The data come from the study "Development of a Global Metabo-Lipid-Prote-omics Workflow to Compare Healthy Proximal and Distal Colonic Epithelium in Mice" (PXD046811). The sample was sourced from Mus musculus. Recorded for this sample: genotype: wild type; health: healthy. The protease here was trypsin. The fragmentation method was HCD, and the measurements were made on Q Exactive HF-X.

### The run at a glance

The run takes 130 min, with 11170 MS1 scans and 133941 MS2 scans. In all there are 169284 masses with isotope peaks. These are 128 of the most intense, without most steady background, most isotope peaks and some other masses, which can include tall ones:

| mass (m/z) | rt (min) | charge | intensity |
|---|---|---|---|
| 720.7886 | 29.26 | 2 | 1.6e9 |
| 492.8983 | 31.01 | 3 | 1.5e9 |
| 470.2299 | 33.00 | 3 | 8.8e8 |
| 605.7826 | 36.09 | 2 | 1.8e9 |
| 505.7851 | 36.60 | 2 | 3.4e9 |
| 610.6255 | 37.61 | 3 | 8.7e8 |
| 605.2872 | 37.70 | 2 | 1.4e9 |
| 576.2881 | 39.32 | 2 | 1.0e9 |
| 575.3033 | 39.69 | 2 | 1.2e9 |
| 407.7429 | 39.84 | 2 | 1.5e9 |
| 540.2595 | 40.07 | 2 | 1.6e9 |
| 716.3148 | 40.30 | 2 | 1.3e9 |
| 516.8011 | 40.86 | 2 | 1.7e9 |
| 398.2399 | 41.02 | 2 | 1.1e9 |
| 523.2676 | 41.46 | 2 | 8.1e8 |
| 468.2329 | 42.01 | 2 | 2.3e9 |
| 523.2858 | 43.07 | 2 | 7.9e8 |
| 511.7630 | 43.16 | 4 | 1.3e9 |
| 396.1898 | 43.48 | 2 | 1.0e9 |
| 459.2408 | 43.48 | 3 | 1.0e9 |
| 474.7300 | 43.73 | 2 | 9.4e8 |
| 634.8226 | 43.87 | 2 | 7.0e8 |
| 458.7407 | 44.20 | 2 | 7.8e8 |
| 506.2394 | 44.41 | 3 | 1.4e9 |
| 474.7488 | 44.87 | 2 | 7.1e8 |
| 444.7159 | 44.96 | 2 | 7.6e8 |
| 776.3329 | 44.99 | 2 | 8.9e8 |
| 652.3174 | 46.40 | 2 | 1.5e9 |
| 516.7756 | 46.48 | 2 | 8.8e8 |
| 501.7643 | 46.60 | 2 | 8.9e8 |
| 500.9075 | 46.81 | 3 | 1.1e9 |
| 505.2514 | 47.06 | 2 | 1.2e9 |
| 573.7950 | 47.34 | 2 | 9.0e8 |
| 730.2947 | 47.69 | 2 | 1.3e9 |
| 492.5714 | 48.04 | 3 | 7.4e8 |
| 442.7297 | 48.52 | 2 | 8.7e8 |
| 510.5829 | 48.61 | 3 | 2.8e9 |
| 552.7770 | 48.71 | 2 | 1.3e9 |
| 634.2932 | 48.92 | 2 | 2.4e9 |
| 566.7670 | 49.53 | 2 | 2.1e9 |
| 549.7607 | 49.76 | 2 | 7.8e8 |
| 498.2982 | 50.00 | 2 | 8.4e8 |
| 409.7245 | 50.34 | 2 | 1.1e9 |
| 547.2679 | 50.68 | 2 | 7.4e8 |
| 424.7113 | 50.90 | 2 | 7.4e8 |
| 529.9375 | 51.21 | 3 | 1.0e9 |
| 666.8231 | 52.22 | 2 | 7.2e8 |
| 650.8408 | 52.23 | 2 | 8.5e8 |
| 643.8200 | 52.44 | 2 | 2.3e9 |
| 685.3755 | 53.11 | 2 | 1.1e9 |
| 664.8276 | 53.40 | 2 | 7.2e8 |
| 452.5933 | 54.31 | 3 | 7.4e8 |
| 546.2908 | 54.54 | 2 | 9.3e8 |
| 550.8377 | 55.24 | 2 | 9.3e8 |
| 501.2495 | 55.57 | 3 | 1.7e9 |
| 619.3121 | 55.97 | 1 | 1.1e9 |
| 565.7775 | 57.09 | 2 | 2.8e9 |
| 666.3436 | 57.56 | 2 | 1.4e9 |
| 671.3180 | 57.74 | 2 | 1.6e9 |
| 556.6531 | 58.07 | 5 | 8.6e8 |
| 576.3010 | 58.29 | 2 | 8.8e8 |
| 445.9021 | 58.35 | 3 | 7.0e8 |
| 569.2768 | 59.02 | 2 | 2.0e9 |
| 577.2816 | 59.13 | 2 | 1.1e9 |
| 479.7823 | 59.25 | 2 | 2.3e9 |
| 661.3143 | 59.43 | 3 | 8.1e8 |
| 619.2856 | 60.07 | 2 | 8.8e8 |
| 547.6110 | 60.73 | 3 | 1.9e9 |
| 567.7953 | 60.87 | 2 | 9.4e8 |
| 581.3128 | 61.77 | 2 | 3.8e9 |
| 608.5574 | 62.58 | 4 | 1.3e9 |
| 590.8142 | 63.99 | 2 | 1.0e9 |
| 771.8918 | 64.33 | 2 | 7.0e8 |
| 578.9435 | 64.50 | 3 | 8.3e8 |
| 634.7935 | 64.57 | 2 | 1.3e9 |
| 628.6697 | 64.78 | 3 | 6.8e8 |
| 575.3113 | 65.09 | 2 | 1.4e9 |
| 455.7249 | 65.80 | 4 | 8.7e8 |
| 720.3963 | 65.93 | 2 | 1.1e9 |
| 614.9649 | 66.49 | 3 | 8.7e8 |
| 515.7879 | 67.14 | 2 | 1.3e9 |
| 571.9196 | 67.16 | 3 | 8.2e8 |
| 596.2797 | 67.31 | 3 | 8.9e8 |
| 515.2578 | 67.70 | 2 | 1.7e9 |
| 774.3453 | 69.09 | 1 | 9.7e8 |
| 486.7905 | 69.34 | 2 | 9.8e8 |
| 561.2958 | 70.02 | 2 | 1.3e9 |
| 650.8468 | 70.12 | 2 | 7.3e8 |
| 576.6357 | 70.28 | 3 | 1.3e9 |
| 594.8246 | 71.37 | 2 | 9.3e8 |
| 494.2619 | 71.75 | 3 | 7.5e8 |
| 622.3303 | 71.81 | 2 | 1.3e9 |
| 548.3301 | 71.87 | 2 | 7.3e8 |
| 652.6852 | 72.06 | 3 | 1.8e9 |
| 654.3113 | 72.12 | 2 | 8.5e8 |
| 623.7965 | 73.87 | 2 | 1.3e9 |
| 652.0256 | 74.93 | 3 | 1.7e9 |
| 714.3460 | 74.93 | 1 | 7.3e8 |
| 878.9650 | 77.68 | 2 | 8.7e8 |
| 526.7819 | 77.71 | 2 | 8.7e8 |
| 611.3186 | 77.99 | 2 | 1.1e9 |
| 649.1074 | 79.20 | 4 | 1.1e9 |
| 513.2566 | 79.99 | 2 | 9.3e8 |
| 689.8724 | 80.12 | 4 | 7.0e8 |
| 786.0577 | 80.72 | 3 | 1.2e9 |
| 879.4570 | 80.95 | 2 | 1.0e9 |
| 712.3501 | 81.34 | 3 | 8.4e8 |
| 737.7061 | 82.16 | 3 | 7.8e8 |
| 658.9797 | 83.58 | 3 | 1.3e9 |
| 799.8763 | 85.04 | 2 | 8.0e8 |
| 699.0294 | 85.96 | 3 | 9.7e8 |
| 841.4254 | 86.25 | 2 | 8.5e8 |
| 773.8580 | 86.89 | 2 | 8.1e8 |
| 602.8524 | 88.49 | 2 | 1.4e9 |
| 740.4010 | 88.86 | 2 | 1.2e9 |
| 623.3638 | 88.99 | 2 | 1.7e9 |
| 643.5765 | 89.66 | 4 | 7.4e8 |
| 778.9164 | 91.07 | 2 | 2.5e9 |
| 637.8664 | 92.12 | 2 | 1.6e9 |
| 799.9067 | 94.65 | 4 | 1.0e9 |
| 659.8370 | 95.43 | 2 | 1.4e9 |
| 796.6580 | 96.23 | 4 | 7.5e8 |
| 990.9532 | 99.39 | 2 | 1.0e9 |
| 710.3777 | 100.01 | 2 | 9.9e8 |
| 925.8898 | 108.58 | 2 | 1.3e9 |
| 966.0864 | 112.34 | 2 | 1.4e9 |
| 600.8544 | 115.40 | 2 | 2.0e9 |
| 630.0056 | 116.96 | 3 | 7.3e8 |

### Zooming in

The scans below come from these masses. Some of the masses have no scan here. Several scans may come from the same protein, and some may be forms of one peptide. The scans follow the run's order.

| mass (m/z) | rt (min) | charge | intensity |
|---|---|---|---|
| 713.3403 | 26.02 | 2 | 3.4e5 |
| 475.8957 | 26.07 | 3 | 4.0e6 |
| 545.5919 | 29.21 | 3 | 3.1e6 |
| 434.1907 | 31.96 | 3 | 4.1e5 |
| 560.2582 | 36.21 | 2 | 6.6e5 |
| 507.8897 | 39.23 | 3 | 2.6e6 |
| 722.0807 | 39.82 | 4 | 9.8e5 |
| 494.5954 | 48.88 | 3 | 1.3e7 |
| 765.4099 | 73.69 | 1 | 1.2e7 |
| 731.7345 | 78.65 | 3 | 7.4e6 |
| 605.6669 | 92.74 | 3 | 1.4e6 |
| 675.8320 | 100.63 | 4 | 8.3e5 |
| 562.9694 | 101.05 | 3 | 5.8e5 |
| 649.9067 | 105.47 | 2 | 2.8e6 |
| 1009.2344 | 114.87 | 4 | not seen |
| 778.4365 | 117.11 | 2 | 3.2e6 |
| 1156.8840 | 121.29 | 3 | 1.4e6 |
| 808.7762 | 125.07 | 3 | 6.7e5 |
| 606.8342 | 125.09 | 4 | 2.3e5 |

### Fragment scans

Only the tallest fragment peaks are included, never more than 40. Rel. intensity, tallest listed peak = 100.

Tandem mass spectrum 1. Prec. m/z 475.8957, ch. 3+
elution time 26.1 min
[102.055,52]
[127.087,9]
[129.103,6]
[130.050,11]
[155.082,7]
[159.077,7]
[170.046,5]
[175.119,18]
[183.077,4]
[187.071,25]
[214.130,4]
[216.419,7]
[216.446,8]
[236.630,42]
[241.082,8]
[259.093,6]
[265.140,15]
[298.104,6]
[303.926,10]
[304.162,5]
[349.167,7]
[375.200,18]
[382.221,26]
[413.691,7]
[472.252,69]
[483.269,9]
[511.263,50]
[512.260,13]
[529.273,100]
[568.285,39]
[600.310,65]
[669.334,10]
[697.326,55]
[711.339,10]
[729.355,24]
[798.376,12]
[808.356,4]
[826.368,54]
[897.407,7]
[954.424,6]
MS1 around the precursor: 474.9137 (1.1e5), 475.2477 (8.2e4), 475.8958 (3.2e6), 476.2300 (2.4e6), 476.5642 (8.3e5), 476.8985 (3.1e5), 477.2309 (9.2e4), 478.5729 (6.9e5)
Interpretation: RGPAEGEEAGPAER
Estimated confidence: 99%
From: Protein phosphatase 1 regulatory subunit 12C (Ppp1r12c, Q3UMT1)
Fragment annotation: imm. E (102.055); internal GP-CO (127.087); internal GP (155.082); internal EG-CO (159.077); y1 (175.119); internal EG (187.071); b2 (214.130); y4++ (236.630); internal EE-H2O (241.082); internal EE (259.093); y5++ (265.140); y2 (304.162); b7++ (349.167); y3 (375.200); b4 (382.221); b8++ (413.691); y4 (472.252); a5 (483.269); b5 (511.263); y5 (529.273); b6 (568.285); y6 (600.310); a7 (669.334); b7 (697.326); y7-H2O (711.339); y7 (729.355); a8 (798.376); b8-H2O (808.356); b8 (826.368); b9 (897.407); b10 (954.424)

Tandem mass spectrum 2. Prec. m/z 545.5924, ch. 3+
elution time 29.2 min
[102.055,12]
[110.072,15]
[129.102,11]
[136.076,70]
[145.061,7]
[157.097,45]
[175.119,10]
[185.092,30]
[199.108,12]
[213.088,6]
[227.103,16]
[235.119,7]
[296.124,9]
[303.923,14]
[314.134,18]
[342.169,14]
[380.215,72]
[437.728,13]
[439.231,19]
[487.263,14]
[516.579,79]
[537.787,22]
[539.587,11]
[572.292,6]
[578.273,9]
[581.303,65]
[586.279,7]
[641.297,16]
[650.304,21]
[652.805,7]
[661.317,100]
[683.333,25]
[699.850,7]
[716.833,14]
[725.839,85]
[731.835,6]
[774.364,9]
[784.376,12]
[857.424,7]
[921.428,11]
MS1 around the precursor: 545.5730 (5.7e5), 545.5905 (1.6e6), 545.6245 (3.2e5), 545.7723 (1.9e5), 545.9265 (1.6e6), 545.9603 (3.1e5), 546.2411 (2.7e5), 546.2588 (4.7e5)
Interpretation: SPEC[Carbamidomethyl]STVDGGSQVRR
Estimated confidence: 99%
From: Protein phosphatase 1 regulatory subunit 12C (Ppp1r12c, Q3UMT1)
Fragment annotation: imm. E (102.055); internal GS (145.061); a2 (157.097); y1 (175.119); b2 (185.092); internal PE-CO (199.108); internal PE (227.103); b3-H2O (296.124); b3 (314.134); y7++ (380.215); y8++ (437.728); y9++ (487.263); y14+++ (516.579); y10++ (537.787); precursor-H2O+++ (539.587); y11-H2O++ (572.292); y11++ (581.303); y12-NH3++ (652.805); y12++ (661.317); y13-H2O++ (716.833); y13++ (725.839); y14++ (774.364); y8-NH3 (857.424)

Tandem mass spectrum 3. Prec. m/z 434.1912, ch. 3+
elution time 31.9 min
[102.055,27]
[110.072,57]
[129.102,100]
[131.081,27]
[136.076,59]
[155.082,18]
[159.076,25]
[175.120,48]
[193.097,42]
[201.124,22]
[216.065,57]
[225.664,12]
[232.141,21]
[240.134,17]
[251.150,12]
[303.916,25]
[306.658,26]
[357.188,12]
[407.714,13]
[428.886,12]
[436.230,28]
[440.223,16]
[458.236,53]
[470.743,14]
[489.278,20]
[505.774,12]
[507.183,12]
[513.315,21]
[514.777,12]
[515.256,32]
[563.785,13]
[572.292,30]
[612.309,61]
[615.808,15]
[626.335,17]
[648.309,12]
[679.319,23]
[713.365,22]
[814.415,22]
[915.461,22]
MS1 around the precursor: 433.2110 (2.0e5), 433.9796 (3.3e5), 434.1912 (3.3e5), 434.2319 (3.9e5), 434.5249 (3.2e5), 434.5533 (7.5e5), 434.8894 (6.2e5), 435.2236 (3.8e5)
Interpretation: QEHEEPDGGFR
Estimated confidence: 90%
From: Protein phosphatase 1 regulatory subunit 12C (Ppp1r12c, Q3UMT1)
Fragment annotation: imm. E (102.055); imm. H (110.072); y1 (175.120); y4 (436.230); b4-NH3 (507.183); y6 (648.309)

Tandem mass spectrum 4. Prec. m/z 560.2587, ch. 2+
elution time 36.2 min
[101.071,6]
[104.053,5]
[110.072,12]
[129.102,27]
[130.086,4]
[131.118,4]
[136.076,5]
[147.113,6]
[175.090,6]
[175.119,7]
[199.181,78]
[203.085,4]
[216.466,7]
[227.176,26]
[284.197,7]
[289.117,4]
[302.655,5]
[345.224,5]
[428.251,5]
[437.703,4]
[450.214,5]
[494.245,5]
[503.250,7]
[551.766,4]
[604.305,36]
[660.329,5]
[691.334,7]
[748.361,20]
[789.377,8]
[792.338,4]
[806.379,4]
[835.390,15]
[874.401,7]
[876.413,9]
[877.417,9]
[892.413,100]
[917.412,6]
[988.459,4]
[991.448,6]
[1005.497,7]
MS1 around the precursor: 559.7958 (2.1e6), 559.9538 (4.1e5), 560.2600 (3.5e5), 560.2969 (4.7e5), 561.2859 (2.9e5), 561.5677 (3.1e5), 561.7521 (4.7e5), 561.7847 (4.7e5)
Interpretation: MAQEEADGIR
Estimated confidence: 90%
From: Sorting nexin-33 (Snx33, Q4VAA7)
Fragment annotation: imm. Q (101.071); imm. M (104.053); a2 (175.090); y1 (175.119); b2 (203.085); y3 (345.224); y8-H2O++ (450.214); y6 (660.329); y7 (789.377); y9 (988.459)
Further peaks fit a co-eluting peptide: LLGSGSPSSSAR, charge 2, m/z 559.79; its peaks: b2 (227.176); b3 (284.197); b5 (428.251); y6 (604.305); y7 (691.334); y8 (748.361); y9 (835.390); y10 (892.413); y11 (1005.497)

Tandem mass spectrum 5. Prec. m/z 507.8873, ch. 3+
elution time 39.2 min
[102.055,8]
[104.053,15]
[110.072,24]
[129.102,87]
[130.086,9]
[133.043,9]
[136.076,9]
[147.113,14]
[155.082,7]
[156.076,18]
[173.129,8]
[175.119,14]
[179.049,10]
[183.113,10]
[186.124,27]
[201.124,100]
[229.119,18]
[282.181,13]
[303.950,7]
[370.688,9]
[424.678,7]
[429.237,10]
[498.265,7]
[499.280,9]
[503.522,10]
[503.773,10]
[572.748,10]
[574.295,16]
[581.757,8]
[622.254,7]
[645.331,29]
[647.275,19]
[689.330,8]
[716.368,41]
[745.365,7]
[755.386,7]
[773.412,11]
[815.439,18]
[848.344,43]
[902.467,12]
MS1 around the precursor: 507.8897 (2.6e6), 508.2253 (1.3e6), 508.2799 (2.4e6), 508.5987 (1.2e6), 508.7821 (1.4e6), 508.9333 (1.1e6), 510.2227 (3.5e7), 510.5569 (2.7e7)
Interpretation: DLMEGKPEAKDEC[Carbamidomethyl]
Estimated confidence: 90%
From: Cytochrome c oxidase assembly protein COX19 (Cox19, Q8K0C8)
Fragment annotation: imm. E (102.055); imm. M (104.053); imm. C(cam) (133.043); y1 (179.049); a2 (201.124); b2 (229.119); y7++ (424.678); y10-H2O++ (572.748); y10++ (581.757); y5 (622.254); y11++ (647.275); y7 (848.344)
Further peaks fit a co-eluting peptide: LSVAAQEAAR, charge 2, m/z 508.28; its peaks: y1 (175.119); y5 (574.295); y6 (645.331); y7 (716.368); y8 (815.439); y9 (902.467)

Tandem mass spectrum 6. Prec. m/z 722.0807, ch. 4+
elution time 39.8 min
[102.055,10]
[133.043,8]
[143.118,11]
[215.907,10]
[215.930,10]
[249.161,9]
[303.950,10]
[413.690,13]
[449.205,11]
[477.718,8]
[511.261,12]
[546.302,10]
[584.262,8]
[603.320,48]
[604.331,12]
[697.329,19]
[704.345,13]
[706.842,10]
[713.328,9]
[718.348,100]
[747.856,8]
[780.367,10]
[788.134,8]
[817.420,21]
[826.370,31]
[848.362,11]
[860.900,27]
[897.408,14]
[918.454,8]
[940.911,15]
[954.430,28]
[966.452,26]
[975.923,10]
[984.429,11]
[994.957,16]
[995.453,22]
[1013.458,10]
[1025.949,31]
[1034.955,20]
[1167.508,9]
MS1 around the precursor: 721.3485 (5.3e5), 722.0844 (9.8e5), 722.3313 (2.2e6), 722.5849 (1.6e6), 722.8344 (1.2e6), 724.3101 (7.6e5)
Relative to scan 1, the neutral mass is about 1459.63 Da heavier. The peaks in common include that scan's b5, b7, b8, b8++, b9 and b10. Shifted by that mass, divided by the ion's charge: scan 1's y4++ to 966.452 (y18++ here), y5++ to 994.957 (y19++ here).
Interpretation: RGPAEGEEAGPAERSPEC[Carbamidomethyl]STVDGGSQVR
Estimated confidence: 99%
From: Protein phosphatase 1 regulatory subunit 12C (Ppp1r12c, Q3UMT1)
Fragment annotation: imm. E (102.055); imm. C(cam) (133.043); b8++ (413.690); b9++ (449.205); b10++ (477.718); b5 (511.261); y5 (546.302); y6 (603.320); b7 (697.329); b14++ (704.345); y7 (718.348); b15++ (747.856); y8 (817.420); b8 (826.370); b17++ (860.900); b9 (897.408); y9 (918.454); b18++ (940.911); b10 (954.430); y18++ (966.452); b19-NH3++ (975.923); b19++ (984.429); y19++ (994.957); y19++ isotope (995.453); b20-H2O++ (1025.949); b20++ (1034.955)

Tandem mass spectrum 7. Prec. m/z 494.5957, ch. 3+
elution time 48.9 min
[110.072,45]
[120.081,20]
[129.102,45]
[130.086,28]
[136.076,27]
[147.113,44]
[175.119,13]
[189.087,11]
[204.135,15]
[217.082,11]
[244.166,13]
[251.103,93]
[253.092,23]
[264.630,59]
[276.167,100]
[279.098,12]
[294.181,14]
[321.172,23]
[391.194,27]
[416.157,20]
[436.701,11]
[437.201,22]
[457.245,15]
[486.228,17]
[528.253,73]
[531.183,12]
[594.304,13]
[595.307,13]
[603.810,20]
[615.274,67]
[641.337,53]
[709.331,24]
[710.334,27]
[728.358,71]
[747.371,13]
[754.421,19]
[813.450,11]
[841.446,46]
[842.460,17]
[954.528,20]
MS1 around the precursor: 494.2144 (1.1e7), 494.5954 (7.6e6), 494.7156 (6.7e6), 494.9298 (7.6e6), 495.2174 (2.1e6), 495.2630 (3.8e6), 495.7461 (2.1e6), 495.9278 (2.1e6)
Interpretation: RAEEELLLHDTR
Estimated confidence: 99%
From: Protein phosphatase 1 regulatory subunit 12C (Ppp1r12c, Q3UMT1)
Fragment annotation: imm. H (110.072); y1 (175.119); internal DT-CO (189.087); internal DT (217.082); internal HD (253.092); y4++ (264.630); y2 (276.167); y5++ (321.172); y3 (391.194); b4 (486.228); y4 (528.253); b10++ (603.810); b5 (615.274); y5 (641.337); b6 (728.358); y6 (754.421); a7 (813.450); b7 (841.446); b8 (954.528)

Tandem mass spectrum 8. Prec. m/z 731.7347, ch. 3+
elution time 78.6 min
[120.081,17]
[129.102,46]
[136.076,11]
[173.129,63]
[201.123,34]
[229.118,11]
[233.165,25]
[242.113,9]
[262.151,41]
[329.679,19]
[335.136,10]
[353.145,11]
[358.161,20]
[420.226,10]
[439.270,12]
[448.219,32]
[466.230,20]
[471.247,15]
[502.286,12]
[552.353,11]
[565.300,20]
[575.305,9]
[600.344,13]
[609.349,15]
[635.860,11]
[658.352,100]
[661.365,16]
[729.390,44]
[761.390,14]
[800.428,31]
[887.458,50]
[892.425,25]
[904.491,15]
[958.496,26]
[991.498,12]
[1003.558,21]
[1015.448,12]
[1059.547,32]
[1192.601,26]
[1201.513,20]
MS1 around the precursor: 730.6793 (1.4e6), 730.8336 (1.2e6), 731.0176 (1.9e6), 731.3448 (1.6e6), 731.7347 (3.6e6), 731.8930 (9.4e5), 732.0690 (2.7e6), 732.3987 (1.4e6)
Interpretation: EPGSIVKPNVLTASAAPLADSR
Estimated confidence: 90%
From: Protein phosphatase 1 regulatory subunit 12C (Ppp1r12c, Q3UMT1)
Fragment annotation: internal SI-CO (173.129); internal SI (201.123); internal PGS (242.113); y2 (262.151); y6++ (329.679); b4-H2O (353.145); internal VKPN (439.270); y4 (448.219); b5-H2O (466.230); b10-H2O++ (502.286); b6-H2O (565.300); b12-H2O++ (609.349); y6 (658.352); y7 (729.390); y8 (800.428); y9 (887.458); b9-H2O (904.491); y10 (958.496); b10-H2O (1003.558); y11 (1059.547)
Further peaks fit a co-eluting peptide: DIELVMSQANVSR, charge 2, m/z 731.37; its peaks: b2 (229.118); b3 (358.161); b4 (471.247); y7 (761.390); y9 (991.498)

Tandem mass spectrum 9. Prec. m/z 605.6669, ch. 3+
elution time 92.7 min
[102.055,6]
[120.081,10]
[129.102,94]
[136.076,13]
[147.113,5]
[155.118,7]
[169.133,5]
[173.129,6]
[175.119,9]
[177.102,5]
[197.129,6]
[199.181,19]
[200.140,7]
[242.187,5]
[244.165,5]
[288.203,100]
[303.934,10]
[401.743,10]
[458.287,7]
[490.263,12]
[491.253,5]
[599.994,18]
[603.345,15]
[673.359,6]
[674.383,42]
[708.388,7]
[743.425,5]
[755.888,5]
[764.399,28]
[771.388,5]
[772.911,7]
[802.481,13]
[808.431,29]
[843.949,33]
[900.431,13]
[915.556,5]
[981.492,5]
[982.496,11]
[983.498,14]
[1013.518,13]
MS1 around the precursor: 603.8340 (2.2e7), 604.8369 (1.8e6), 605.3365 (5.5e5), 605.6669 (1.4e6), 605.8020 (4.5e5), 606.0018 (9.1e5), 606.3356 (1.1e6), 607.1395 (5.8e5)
Interpretation: KAAELEEELKALSDLR
Estimated confidence: 99%
From: Protein phosphatase 1 regulatory subunit 12C (Ppp1r12c, Q3UMT1)
Fragment annotation: imm. E (102.055); y1 (175.119); b2 (200.140); internal LK (242.187); y2 (288.203); y7++ (401.743); y8++ (458.287); y4 (490.263); precursor-NH3+++ (599.994); y5 (603.345); y6 (674.383); y12++ (708.388); b14-NH3++ (755.888); b14++ (764.399); b7 (771.388); y13++ (772.911); y7 (802.481); y14++ (808.431); y15++ (843.949); b8 (900.431); y8 (915.556); b9 (1013.518)

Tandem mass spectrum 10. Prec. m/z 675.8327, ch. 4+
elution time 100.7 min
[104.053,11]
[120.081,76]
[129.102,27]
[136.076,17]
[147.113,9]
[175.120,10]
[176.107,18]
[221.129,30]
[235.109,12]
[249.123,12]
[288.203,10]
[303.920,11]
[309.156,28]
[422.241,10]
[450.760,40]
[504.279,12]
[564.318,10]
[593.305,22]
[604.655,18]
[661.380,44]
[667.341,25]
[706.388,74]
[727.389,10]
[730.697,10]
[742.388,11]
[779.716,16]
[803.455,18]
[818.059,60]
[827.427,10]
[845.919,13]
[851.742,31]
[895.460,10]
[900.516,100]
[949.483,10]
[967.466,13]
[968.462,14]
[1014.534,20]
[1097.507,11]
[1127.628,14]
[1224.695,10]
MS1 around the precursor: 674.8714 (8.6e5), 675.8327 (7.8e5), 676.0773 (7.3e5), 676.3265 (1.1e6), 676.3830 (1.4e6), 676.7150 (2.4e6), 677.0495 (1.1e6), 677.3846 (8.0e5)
Interpretation: ERDIEALKSSLQTMESDVYTEVR via the M+1 peak
Estimated confidence: 85%
Other candidates: something else (15%)
Fragment annotation: imm. M (104.053); imm. Y (136.076); y1 (175.120); b4-NH3++ (249.123); y4 (504.279); y5 (667.341); b13-H2O++ (727.389); b7 (827.427); b17++ (967.466); y8 (968.462); y9 (1097.507)
Further peaks fit a co-eluting peptide: NHLVEIPPNLPSSLVELR, charge 3, m/z 676.38; its peaks: y2 (288.203); b5 (593.305); b6 (706.388); y8 (900.516); b9 (1014.534); b10 (1127.628); y11 (1224.695)

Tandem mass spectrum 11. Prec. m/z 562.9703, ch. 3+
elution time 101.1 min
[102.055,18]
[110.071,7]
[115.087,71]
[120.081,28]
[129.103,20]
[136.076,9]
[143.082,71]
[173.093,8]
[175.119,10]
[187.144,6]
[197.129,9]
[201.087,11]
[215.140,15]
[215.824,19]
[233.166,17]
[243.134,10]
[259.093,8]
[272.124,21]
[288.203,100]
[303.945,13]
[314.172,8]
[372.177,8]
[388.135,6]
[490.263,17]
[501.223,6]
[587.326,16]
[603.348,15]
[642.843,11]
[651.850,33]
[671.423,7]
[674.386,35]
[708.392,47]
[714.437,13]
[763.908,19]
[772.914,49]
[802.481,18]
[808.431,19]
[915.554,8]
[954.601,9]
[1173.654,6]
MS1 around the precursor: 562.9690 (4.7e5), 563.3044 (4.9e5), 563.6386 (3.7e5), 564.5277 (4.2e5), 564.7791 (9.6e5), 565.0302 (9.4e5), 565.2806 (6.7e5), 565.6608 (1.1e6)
Compared with scan 9, the neutral mass is about 128.09 Da lighter. The peaks in common include scan 9's y2, y4, y5, y6, y7, y12++, y13++ and y14++.
Interpretation: AAELEEELKALSDLR
Estimated confidence: 99%
From: Protein phosphatase 1 regulatory subunit 12C (Ppp1r12c, Q3UMT1)
Fragment annotation: imm. E (102.055); a2 (115.087); b2 (143.082); internal AE-CO (173.093); y1 (175.119); internal AE (201.087); internal EL-CO (215.140); internal EL (243.134); internal EE (259.093); b3 (272.124); y2 (288.203); internal AEL (314.172); internal ELE (372.177); internal EEE (388.135); y4 (490.263); internal ELEE (501.223); y10++ (587.326); y5 (603.348); b12++ (642.843); y11++ (651.850); y6 (674.386); y12++ (708.392); y13-H2O++ (763.908); y13++ (772.914); y7 (802.481); y14++ (808.431); y10 (1173.654)

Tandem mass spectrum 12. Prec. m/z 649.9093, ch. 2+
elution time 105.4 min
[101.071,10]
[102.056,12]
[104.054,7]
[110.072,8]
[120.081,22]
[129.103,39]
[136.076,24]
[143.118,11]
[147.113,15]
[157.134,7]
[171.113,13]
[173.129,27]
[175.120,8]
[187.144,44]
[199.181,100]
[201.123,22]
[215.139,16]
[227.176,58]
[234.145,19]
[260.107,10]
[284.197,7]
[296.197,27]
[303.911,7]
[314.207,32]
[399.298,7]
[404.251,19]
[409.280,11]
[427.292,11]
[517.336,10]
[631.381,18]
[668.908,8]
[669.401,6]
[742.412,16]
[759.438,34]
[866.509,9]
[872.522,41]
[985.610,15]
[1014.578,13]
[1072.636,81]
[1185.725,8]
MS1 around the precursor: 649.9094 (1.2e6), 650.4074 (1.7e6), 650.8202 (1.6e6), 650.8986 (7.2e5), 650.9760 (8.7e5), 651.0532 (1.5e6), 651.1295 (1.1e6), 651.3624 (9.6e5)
Interpretation: ILSLLQNLGISK
Estimated confidence: 99%
From: N-acetylgalactosamine-6-sulfatase (Galns, Q571E4)
Fragment annotation: imm. Q (101.071); y1-H2O (129.103); internal LG-CO (143.118); y1 (147.113); internal LG (171.113); internal LS-CO (173.129); a2 (199.181); internal LS (201.123); b2 (227.176); y2 (234.145); internal LGI (284.197); b3-H2O (296.197); b3 (314.207); a4 (399.298); y4 (404.251); b4-H2O (409.280); b4 (427.292); y5 (517.336); y6 (631.381); y7-NH3 (742.412); y7 (759.438); y8 (872.522); y9 (985.610); y10 (1072.636); y11 (1185.725)

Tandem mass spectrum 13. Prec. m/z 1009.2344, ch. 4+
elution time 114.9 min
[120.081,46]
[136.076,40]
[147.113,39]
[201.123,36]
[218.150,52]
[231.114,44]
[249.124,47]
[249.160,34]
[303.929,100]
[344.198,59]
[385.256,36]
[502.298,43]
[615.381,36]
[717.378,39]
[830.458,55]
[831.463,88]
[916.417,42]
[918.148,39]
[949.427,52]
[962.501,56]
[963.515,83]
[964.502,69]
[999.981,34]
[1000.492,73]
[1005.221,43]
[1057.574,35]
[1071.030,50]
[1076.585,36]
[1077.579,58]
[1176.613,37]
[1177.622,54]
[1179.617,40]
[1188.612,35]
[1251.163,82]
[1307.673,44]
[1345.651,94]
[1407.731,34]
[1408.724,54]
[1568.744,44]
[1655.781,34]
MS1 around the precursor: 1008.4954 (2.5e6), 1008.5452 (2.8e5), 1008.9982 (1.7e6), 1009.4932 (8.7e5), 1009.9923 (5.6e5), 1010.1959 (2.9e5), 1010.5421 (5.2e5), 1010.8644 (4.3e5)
Interpretation: LLAEHGGGMDSLTHAGQRPC[Carbamidomethyl]DLADEDVMNLLEELAQK
Estimated confidence: 60%
Other candidates: something else (40%)
From: Protein phosphatase 1 regulatory subunit 12C (Ppp1r12c, Q3UMT1), if the peptide is right
Fragment annotation: y1 (147.113); y6 (717.378); y7 (830.458); b26+++ (916.417); b27+++ (949.427); y9 (1057.574); y10 (1188.612)

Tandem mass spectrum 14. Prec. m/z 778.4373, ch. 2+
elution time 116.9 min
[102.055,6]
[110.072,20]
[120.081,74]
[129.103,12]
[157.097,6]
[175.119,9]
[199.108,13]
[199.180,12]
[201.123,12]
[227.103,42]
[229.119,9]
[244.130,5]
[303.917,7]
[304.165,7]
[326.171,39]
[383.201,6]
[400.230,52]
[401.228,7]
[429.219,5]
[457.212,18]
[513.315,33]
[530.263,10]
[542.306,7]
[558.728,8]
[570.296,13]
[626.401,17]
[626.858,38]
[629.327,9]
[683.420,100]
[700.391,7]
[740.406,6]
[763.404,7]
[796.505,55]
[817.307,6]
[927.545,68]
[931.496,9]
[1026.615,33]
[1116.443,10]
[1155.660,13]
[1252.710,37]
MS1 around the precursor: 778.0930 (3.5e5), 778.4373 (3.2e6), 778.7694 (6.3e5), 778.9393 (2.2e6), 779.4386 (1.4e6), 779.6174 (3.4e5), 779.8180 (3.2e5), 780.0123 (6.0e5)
Interpretation: VGFPEVMLGILPGAR
Estimated confidence: 99%
From: Peroxisomal bifunctional enzyme (Ehhadh, Q9DBM2)
Fragment annotation: imm. E (102.055); imm. F (120.081); a2 (129.103); b2 (157.097); y1 (175.119); internal PE-CO (199.108); internal EV-CO (201.123); internal PE (227.103); internal EV (229.119); b3 (304.165); internal PEV (326.171); y4 (400.230); internal PEVM (457.212); y5 (513.315); b5 (530.263); internal PEVML (570.296); y6 (626.401); y12++ (626.858); b6 (629.327); y7 (683.420); y13++ (700.391); y8 (796.505); y9 (927.545); y10 (1026.615); y11 (1155.660); y12 (1252.710)

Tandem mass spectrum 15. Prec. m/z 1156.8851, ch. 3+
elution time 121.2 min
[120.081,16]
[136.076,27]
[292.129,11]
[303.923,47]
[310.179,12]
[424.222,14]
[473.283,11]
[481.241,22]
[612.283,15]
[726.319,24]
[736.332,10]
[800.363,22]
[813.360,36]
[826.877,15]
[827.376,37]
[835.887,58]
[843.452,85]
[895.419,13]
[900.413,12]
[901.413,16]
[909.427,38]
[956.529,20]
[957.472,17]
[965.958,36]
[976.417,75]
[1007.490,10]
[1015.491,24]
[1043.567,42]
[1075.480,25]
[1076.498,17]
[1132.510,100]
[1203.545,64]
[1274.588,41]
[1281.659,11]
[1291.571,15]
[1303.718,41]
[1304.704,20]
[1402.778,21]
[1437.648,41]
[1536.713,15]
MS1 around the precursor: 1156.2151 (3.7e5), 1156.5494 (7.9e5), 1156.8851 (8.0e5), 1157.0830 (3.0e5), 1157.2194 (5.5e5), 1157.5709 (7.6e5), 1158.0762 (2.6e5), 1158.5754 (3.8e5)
Interpretation: no peptide assigned

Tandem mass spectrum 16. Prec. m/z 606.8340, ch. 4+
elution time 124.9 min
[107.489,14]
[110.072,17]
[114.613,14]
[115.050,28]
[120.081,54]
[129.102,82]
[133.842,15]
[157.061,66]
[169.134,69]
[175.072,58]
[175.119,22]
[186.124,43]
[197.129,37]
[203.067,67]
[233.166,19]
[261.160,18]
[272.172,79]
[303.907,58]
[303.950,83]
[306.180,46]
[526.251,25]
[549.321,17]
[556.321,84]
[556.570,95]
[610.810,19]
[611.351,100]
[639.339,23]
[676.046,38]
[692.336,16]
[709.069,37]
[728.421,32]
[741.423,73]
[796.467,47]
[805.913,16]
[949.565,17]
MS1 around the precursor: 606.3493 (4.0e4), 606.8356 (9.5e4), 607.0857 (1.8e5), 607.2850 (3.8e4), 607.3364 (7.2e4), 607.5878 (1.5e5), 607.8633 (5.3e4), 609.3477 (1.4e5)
Interpretation: SDPVEEAIKFAQTVIGKPIEPR
Estimated confidence: 90%
From: Peroxisomal bifunctional enzyme (Ehhadh, Q9DBM2)
Fragment annotation: imm. F (120.081); internal PV-CO (169.134); a2 (175.072); y1 (175.119); internal GK (186.124); internal PV (197.129); b2 (203.067); y2 (272.172); y5++ (306.180); internal PVEEA (526.251); y20++++ (556.321); y20++++ isotope (556.570); y5 (611.351); internal PVEEAI (639.339); y18+++ (676.046); y19+++ (709.069); y13++ (728.421); y20+++ (741.423); y7 (796.467)

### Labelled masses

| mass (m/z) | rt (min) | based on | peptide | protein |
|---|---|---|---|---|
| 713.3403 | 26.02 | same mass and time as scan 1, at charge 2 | RGPAEGEEAGPAER | Ppp1r12c |
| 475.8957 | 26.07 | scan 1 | RGPAEGEEAGPAER | Ppp1r12c |
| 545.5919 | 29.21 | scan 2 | SPEC[Carbamidomethyl]STVDGGSQVRR | Ppp1r12c |
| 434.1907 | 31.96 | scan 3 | QEHEEPDGGFR | Ppp1r12c |
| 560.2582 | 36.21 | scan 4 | MAQEEADGIR | Snx33 |
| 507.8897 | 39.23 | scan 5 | DLMEGKPEAKDEC[Carbamidomethyl] | Cox19 |
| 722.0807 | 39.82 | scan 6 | RGPAEGEEAGPAERSPEC[Carbamidomethyl]STVDGGSQVR | Ppp1r12c |
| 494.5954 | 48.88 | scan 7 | RAEEELLLHDTR | Ppp1r12c |
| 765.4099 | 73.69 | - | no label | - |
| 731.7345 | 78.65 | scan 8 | EPGSIVKPNVLTASAAPLADSR | Ppp1r12c |
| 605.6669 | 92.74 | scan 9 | KAAELEEELKALSDLR | Ppp1r12c |
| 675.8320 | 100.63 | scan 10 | ERDIEALKSSLQTMESDVYTEVR via the M+1 peak | - |
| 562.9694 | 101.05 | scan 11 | AAELEEELKALSDLR | Ppp1r12c |
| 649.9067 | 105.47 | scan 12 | ILSLLQNLGISK | Galns |
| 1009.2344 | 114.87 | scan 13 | LLAEHGGGMDSLTHAGQRPC[Carbamidomethyl]DLADEDVMNLLEELAQK (uncertain) | Ppp1r12c, if the peptide is right |
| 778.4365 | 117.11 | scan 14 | VGFPEVMLGILPGAR | Ehhadh |
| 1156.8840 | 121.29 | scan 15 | no label | - |
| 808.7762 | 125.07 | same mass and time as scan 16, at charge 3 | SDPVEEAIKFAQTVIGKPIEPR | Ehhadh |
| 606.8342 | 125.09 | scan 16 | SDPVEEAIKFAQTVIGKPIEPR | Ehhadh |

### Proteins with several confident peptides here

- Scans 1, 2, 3, 6, 7, 8, 9 and 11: 8 peptides of Protein phosphatase 1 regulatory subunit 12C (Ppp1r12c, Q3UMT1). These scans cover residues 203-214, 506-527, 633-661, 674-684 and 745-760 of its 782 residues. Scan 13 may belong here too.
- Scans 14 and 16: 2 peptides of Peroxisomal bifunctional enzyme (Ehhadh, Q9DBM2). These scans cover residues 118-132 and 173-194 of its 718 residues.